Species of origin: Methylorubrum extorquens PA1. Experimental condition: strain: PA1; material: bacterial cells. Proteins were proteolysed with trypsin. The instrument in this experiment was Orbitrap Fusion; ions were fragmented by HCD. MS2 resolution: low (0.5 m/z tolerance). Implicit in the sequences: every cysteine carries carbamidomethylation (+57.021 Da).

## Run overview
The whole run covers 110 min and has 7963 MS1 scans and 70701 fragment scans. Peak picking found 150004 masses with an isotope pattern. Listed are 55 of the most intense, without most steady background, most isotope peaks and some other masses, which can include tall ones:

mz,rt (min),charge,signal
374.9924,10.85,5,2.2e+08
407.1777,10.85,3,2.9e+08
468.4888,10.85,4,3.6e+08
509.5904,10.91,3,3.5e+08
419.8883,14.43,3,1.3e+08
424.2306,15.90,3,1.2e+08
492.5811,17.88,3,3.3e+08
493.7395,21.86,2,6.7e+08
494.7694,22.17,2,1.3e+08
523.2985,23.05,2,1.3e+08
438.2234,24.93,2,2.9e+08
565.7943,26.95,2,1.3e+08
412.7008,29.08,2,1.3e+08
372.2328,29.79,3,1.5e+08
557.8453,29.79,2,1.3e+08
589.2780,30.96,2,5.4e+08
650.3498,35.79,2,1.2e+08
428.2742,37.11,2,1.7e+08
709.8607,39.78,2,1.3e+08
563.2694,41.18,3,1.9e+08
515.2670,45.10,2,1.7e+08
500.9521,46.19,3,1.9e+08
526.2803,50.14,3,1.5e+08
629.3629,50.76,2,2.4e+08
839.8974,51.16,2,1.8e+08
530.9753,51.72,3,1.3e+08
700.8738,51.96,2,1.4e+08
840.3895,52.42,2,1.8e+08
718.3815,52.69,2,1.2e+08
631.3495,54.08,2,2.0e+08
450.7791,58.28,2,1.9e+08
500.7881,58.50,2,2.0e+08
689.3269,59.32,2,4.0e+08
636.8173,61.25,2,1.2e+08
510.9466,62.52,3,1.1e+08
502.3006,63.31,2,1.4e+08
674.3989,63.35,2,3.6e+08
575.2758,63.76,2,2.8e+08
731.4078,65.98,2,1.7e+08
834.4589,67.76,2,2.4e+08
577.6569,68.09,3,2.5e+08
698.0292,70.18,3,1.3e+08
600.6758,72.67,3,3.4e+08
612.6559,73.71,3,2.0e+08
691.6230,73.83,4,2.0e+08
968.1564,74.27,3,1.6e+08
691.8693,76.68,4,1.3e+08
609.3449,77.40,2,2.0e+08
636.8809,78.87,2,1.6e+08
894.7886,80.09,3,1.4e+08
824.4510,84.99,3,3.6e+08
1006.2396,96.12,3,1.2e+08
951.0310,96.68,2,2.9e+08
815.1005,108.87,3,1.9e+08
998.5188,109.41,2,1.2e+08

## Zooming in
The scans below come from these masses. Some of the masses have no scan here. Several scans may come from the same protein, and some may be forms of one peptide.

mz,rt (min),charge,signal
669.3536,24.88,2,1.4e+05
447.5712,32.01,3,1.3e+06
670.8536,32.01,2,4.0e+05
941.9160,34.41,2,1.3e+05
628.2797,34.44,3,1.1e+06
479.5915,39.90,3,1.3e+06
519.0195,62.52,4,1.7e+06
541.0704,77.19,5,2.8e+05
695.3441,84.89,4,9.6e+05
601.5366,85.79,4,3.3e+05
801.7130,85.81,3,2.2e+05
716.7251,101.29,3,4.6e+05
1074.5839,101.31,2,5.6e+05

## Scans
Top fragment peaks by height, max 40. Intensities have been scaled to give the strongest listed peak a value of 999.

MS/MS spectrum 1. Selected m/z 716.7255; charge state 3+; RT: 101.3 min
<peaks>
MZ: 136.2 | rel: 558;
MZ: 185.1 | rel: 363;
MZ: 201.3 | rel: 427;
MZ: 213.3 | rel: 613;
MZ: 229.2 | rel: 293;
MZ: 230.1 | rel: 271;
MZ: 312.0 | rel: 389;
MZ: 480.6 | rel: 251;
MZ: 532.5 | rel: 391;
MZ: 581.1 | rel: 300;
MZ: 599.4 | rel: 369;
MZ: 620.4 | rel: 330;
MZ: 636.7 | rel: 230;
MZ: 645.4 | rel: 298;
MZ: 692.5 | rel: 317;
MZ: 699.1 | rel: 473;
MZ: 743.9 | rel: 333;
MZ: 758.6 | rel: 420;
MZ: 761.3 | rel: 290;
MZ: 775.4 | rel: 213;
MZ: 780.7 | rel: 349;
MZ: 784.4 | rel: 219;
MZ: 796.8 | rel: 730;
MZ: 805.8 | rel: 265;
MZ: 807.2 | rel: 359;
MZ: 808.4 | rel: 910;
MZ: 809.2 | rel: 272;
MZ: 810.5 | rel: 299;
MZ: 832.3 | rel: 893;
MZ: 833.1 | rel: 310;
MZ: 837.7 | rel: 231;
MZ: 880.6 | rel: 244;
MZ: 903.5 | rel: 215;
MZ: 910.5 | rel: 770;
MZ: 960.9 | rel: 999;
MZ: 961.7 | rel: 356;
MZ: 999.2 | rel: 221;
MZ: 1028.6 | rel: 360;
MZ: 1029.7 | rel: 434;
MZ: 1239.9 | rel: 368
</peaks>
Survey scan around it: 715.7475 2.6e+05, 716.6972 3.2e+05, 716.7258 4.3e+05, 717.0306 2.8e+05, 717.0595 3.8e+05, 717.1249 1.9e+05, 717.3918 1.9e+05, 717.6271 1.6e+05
Top hit: IVVPESVADPLGYYLANTVK (probable, 90%)
Annotation:
m/z 136.2: imm(Y)
m/z 185.1: a2
m/z 213.3: b2
m/z 229.2: y2-NH3
m/z 532.5: y5
m/z 645.4: y6
m/z 805.8: y15++
m/z 808.4: y7
m/z 809.2: b15++
m/z 910.5: b9
m/z 1028.6: y9

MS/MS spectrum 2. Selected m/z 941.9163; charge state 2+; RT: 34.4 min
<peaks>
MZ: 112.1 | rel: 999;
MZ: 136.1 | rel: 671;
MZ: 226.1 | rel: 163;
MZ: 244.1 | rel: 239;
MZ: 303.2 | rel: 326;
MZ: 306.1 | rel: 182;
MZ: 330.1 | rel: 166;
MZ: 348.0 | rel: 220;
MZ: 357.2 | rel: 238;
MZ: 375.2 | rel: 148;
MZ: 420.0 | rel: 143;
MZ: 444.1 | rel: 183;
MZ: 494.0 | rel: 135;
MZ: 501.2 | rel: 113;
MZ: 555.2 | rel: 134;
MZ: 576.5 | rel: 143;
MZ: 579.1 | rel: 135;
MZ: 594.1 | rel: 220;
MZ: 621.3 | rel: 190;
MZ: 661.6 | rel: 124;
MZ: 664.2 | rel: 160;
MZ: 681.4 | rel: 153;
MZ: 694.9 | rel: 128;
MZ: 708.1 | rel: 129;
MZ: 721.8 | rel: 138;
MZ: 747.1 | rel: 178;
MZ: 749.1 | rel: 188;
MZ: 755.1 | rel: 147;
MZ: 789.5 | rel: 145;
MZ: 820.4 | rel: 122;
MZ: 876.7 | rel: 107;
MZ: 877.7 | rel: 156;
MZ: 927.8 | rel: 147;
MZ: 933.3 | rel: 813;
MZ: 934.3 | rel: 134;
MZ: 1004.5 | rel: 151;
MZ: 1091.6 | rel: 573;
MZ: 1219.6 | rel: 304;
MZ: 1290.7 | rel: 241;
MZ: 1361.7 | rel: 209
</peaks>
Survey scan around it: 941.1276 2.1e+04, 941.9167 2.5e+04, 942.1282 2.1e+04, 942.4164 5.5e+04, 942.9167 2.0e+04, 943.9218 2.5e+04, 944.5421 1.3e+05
Top hit: ENMFAAQSAGEEAEDKR (secure, 99%)
Annotation:
m/z 226.1: b2-H2O
m/z 244.1: b2
m/z 303.2: y2
m/z 357.2: b3-H2O
m/z 375.2: b3
m/z 664.2: b6
m/z 681.4: y13++
m/z 755.1: y14++
m/z 820.4: y15++
m/z 876.7: y7
m/z 877.7: y16++
m/z 1004.5: y9
m/z 1091.6: y10
m/z 1219.6: y11
m/z 1290.7: y12
m/z 1361.7: y13

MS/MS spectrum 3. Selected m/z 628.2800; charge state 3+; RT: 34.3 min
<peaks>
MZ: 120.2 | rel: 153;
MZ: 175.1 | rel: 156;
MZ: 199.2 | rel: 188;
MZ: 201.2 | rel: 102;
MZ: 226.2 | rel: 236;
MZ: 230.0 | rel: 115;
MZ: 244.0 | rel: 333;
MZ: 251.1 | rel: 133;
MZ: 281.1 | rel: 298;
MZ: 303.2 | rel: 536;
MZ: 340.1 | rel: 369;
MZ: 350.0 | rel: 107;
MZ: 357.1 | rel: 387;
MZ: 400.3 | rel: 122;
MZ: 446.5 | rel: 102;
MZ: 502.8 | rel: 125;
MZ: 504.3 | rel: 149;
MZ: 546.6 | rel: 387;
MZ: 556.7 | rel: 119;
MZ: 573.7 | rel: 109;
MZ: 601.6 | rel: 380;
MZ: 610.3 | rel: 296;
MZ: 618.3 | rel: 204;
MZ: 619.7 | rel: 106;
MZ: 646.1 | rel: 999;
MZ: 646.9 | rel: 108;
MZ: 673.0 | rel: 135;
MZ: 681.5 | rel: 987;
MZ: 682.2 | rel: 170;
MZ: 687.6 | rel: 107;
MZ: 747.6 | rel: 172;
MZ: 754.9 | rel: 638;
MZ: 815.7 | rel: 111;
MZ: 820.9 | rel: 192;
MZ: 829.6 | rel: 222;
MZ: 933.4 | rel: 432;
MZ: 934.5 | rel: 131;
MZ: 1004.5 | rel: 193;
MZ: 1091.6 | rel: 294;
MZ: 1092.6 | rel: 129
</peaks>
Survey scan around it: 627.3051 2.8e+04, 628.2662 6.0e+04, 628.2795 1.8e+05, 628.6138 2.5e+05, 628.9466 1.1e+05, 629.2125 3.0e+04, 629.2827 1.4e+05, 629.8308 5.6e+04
Same neutral mass as scan 2, in a different charge state and at about the same time. Shared peaks include that scan's b2, y2, y9, y10, y13++ and y14++.
Top hit: ENMFAAQSAGEEAEDKR (secure, 99%)
Annotation:
m/z 120.2: imm(F)
m/z 175.1: y1
m/z 226.2: b2-H2O
m/z 244.0: b2
m/z 303.2: y2
m/z 357.1: b3-H2O
m/z 400.3: y3-H2O
m/z 502.8: y9++
m/z 504.3: b10++
m/z 546.6: y10++
m/z 610.3: y11++
m/z 618.3: y5
m/z 646.1: y12++
m/z 681.5: y13++
m/z 754.9: y14++
m/z 933.4: y8
m/z 934.5: y8 iso1
m/z 1004.5: y9
m/z 1091.6: y10
m/z 1092.6: y10 iso1

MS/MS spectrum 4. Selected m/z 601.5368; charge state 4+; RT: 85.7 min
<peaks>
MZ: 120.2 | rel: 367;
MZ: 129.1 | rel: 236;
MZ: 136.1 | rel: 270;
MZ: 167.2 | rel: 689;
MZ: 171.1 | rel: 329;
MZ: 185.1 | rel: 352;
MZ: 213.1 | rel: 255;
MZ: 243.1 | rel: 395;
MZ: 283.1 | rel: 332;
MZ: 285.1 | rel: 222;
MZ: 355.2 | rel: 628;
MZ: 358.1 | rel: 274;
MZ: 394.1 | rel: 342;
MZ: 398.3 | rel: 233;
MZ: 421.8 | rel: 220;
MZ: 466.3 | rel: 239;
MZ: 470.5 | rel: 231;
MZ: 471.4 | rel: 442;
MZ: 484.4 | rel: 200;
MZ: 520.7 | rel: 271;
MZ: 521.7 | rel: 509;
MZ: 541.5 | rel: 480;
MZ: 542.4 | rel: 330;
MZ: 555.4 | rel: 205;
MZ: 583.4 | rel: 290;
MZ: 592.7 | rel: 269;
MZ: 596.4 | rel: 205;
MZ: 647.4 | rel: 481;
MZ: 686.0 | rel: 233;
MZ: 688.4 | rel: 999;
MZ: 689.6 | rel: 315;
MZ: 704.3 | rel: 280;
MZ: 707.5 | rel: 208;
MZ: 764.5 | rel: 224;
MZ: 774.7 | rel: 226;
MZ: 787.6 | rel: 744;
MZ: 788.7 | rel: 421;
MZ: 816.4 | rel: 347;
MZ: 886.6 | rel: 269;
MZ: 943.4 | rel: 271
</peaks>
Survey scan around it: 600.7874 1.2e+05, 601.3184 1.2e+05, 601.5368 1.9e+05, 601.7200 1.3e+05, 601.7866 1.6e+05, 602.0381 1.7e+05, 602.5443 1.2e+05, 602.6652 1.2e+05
Top hit: EMDLFHFQEEGPGVVFWHAK (probable, 90%)
Annotation:
m/z 120.2: imm(F)
m/z 129.1: y1-H2O
m/z 243.1: b2-H2O
m/z 355.2: y3
m/z 358.1: b3-H2O
m/z 520.7: y9++
m/z 541.5: y4
m/z 688.4: y5
m/z 689.6: y5 iso1
m/z 787.6: y6
m/z 788.7: y6 iso1
m/z 816.4: y14++
m/z 886.6: y7
m/z 943.4: y8

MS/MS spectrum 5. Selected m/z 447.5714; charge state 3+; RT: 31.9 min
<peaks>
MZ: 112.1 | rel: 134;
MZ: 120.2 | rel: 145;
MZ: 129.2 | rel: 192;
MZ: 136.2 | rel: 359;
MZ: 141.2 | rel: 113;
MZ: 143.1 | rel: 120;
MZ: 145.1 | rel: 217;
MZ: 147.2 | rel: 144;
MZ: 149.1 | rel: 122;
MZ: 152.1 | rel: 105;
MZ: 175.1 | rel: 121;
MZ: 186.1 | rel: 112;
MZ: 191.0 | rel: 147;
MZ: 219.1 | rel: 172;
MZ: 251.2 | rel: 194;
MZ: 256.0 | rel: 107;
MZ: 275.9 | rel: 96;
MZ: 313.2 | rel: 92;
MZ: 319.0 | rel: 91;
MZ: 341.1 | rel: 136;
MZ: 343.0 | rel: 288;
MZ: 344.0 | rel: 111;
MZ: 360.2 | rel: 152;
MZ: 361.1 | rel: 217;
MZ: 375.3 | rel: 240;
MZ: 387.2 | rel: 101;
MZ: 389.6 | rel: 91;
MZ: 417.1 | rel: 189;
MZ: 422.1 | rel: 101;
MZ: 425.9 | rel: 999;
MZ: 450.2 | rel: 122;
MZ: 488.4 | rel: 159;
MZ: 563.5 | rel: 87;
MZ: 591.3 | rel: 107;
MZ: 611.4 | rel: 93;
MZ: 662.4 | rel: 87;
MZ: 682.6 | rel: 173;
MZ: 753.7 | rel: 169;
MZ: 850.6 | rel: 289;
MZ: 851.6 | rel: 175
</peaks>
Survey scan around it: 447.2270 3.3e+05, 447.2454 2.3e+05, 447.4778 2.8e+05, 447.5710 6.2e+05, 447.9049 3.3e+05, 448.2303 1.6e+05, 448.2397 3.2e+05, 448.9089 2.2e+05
Top hit: SGQSMPAATHLIK (secure, 99%)
Annotation:
m/z 129.2: y1-H2O
m/z 145.1: b2
m/z 147.2: y1
m/z 360.2: b4
m/z 425.9: y8++
m/z 611.4: y5
m/z 682.6: y6
m/z 850.6: y8
m/z 851.6: y8 iso1

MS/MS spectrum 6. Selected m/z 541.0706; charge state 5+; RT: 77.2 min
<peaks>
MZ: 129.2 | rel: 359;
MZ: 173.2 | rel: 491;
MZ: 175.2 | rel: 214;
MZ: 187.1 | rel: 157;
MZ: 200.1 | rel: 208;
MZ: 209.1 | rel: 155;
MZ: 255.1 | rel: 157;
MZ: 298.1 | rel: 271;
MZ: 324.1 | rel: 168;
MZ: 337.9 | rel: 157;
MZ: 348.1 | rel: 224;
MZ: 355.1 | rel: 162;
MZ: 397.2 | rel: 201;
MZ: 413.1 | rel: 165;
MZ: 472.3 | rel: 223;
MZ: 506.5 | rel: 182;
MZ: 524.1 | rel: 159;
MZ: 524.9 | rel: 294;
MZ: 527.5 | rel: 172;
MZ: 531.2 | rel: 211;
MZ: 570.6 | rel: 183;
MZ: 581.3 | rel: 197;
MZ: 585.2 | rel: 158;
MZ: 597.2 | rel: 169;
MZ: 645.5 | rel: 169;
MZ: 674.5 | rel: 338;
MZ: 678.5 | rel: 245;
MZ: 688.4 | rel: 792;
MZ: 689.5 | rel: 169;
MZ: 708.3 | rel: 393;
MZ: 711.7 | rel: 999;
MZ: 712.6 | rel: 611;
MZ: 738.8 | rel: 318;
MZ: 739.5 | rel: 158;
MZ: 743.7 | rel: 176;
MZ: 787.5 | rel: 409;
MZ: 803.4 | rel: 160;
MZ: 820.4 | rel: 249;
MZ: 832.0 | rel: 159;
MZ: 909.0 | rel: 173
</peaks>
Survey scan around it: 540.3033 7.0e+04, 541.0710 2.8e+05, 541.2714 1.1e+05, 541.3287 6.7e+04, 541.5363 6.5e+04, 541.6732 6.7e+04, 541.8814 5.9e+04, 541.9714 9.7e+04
Top hit: LGKEMDLFHFQEEGPGVVFWHAK (probable, 90%)
Annotation:
m/z 129.2: y1-H2O
m/z 200.1: y2-H2O
m/z 337.9: b6++
m/z 355.1: y3
m/z 472.3: y8++
m/z 674.5: b6
m/z 678.5: y12++
m/z 688.4: y5
m/z 689.5: y5 iso1
m/z 738.8: b12++
m/z 787.5: y6 or b7

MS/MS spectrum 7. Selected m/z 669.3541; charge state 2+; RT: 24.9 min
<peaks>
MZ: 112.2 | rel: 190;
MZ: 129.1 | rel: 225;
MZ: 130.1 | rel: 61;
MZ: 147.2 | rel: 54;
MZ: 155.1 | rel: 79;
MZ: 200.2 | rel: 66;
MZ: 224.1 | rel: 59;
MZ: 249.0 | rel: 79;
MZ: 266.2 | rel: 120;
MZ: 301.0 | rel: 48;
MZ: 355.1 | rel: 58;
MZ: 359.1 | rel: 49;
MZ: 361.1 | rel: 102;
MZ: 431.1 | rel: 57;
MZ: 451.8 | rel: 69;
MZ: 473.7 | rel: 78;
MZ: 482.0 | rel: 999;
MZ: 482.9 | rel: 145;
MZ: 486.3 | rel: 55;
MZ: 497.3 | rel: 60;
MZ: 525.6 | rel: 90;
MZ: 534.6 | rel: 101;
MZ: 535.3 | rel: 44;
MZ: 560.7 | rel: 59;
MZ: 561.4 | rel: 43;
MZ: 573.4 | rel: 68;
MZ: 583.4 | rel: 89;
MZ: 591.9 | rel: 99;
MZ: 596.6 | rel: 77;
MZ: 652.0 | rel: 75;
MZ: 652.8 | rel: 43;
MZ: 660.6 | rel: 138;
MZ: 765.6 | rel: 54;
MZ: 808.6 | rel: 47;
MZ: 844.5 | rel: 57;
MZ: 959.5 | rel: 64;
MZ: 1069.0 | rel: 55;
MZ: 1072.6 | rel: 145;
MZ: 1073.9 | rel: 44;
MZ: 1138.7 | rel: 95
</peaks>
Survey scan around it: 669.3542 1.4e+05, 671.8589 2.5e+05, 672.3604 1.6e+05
Top hit: HQIDTVAHFAAK (secure, 99%)
Annotation:
m/z 129.1: y1-H2O
m/z 147.2: y1
m/z 200.2: y2-H2O
m/z 249.0: b2-NH3
m/z 266.2: b2
m/z 361.1: b3-H2O
m/z 525.6: b9++
m/z 573.4: y5
m/z 591.9: y11-H2O++
m/z 660.6: precursor-H2O++
m/z 765.6: b7
m/z 844.5: y8
m/z 959.5: y9
m/z 1072.6: y10

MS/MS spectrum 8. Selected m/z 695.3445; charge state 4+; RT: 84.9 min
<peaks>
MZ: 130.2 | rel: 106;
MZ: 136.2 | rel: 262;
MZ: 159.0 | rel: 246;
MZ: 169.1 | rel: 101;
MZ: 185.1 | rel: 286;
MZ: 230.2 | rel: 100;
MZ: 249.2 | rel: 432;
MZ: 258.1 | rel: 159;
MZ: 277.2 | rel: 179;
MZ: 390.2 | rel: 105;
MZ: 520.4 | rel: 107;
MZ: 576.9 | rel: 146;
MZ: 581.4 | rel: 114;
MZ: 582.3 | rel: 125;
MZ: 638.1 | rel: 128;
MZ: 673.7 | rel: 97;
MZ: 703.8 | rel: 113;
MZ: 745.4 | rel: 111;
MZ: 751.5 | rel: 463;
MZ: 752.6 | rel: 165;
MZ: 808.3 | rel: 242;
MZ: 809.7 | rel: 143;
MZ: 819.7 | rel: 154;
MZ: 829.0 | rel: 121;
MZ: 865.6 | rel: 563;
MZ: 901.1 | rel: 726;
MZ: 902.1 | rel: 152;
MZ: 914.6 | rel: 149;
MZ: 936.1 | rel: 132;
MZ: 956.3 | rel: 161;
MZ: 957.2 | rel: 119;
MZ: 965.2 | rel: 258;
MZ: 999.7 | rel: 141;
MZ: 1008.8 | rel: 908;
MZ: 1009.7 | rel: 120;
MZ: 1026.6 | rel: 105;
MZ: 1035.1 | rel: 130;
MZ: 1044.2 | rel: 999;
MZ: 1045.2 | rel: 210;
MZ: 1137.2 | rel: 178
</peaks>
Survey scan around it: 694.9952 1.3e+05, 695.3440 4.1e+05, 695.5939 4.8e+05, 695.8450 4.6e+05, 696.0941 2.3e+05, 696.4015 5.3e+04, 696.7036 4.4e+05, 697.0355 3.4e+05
Top hit: IYGTAWASQADLDAYLHRLEEAER (secure, 99%)
Annotation:
m/z 136.2: imm(Y)
m/z 159.0: imm(W)
m/z 249.2: a2
m/z 277.2: b2
m/z 520.4: y8++
m/z 576.9: y9++
m/z 745.4: b7-H2O
m/z 751.5: y12++
m/z 808.3: y13++
m/z 865.6: y14++
m/z 901.1: y15++
m/z 965.2: y16++
m/z 999.7: y17-H2O++
m/z 1008.8: y17++
m/z 1035.1: y18-H2O++
m/z 1044.2: y18++
m/z 1137.2: y19++

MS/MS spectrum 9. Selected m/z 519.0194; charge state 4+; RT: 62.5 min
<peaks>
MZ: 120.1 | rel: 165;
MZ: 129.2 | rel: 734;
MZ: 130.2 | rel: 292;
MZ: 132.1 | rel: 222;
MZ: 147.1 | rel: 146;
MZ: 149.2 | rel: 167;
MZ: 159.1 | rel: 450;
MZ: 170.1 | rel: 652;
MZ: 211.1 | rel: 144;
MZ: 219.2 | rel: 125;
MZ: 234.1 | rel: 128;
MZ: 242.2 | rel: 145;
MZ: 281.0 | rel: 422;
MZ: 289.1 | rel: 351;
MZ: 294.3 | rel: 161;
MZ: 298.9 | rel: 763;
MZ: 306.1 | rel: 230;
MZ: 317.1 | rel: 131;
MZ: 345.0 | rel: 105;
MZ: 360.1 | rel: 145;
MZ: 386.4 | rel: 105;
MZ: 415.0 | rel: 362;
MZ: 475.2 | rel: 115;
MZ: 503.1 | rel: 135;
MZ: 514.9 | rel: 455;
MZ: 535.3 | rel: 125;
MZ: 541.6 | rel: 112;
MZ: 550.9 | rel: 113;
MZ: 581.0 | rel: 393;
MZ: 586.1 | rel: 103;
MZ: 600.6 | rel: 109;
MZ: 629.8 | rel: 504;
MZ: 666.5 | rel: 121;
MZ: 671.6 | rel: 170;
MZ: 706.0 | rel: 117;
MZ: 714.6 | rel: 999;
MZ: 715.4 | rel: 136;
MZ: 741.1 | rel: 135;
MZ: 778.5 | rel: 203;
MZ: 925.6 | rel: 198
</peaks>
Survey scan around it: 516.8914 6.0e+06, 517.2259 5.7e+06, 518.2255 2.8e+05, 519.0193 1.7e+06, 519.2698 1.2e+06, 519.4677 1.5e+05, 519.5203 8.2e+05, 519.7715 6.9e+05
Top hit: WFALKPMNCPGHVQIFK (secure, 99%)
Annotation:
m/z 120.1: imm(F)
m/z 129.2: y1-H2O
m/z 147.1: y1
m/z 159.1: imm(W)
m/z 294.3: y2
m/z 306.1: a2
m/z 386.4: y6++
m/z 415.0: y7++
m/z 514.9: precursor-H2O++++
m/z 535.3: y4
m/z 581.0: y15+++
m/z 600.6: y10++
m/z 629.8: y16+++
m/z 714.6: y12++
m/z 778.5: y13++
m/z 925.6: y8

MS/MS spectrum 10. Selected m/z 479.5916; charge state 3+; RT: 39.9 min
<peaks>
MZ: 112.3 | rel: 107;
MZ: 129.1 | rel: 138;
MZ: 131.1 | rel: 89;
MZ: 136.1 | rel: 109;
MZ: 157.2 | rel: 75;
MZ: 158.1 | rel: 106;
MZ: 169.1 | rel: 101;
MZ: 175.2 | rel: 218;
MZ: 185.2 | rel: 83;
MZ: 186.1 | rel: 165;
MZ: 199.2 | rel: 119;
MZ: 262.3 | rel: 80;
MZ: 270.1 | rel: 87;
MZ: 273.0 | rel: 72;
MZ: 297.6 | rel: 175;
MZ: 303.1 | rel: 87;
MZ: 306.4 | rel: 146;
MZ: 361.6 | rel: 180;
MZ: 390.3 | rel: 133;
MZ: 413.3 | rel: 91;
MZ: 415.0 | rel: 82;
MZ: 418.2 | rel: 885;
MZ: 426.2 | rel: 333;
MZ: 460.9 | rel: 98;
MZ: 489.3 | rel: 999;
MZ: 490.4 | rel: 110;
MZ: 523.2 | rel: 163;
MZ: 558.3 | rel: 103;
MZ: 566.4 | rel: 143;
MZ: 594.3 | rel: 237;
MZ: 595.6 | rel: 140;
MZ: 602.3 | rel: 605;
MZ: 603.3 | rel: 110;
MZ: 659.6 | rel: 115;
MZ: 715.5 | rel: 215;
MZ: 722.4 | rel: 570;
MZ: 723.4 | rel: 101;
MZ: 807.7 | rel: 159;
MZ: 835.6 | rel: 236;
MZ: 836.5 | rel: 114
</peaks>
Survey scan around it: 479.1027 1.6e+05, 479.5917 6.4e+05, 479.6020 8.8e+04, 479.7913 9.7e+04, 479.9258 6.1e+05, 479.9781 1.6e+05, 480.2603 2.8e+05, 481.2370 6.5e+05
Top hit: RPGDPAQIIAGADR (secure, 99%)
Annotation:
m/z 129.1: a1
m/z 157.2: y1-H2O
m/z 158.1: y1-NH3
m/z 175.2: y1
m/z 262.3: b5++
m/z 361.6: b7++
m/z 413.3: y8-H2O++
m/z 418.2: y4
m/z 426.2: b4
m/z 489.3: y5
m/z 490.4: y5 iso1
m/z 523.2: b5
m/z 594.3: b6
m/z 602.3: y6
m/z 603.3: y6 iso1
m/z 715.5: y7
m/z 722.4: b7
m/z 723.4: b7 iso1
m/z 835.6: b8
m/z 836.5: b8 iso1

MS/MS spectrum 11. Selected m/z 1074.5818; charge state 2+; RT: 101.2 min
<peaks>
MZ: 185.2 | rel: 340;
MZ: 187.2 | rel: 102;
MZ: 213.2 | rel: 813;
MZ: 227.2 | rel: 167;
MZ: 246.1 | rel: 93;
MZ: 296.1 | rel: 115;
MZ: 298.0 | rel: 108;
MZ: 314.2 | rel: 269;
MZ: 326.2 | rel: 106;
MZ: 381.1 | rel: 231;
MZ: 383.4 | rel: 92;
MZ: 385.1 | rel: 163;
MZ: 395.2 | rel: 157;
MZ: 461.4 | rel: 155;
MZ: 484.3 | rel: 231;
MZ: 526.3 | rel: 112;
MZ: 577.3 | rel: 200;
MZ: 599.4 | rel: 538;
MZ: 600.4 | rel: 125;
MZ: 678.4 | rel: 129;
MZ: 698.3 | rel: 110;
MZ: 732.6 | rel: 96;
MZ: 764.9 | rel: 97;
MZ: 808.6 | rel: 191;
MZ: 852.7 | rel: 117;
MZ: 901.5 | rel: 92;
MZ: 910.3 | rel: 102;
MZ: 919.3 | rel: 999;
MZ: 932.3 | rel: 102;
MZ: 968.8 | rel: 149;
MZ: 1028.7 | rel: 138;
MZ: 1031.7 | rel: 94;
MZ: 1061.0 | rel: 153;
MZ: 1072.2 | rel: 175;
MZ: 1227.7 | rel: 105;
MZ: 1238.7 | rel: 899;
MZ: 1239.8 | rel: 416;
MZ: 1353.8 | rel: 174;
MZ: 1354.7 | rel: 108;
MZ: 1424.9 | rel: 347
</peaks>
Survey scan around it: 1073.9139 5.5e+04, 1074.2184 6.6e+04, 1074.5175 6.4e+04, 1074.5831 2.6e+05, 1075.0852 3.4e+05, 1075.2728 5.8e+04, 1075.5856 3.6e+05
Same neutral mass as scan 1, at another charge and at about the same time. Shared peaks include scan 1's b2, y7 and y9.
Top hit: IVVPESVADPLGYYLANTVK (probable, 90%)
Annotation:
m/z 185.2: a2
m/z 213.2: b2
m/z 461.4: y4
m/z 808.6: y7
m/z 910.3: y17-H2O++
m/z 919.3: y17++
m/z 968.8: y18++
m/z 1028.7: y9
m/z 1238.7: y11
m/z 1239.8: y11 iso1
m/z 1353.8: y12
m/z 1354.7: y12 iso1
m/z 1424.9: y13

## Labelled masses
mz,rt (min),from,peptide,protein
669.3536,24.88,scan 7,HQIDTVAHFAAK,galE
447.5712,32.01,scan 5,SGQSMPAATHLIK,galE
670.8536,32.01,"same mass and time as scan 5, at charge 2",SGQSMPAATHLIK,galE
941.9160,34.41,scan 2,ENMFAAQSAGEEAEDKR,thrS
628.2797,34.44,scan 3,ENMFAAQSAGEEAEDKR,thrS
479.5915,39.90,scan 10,RPGDPAQIIAGADR,galE
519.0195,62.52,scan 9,WFALKPMNCPGHVQIFK,thrS
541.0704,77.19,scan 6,LGKEMDLFHFQEEGPGVVFWHAK,thrS
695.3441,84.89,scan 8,IYGTAWASQADLDAYLHRLEEAER,thrS
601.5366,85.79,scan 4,EMDLFHFQEEGPGVVFWHAK,thrS
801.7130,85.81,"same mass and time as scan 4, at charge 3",EMDLFHFQEEGPGVVFWHAK,thrS
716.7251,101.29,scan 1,IVVPESVADPLGYYLANTVK,galE
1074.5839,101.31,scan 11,IVVPESVADPLGYYLANTVK,galE

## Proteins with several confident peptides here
- Scans 1, 5, 7, 10 and 11: 4 peptides of UDP-glucose 4-epimerase (galE, A0A2N9AP25, Methylorubrum extorquens). These scans cover residues 66-97, 181-193 and 283-296 of its 330 residues.
- Scans 2, 3, 4, 6, 8 and 9: 5 peptides of Threonine--tRNA ligase (thrS, A0A2N9AS65, Methylorubrum extorquens). These scans cover residues 218-241, 247-269 and 314-347 of its 675 residues.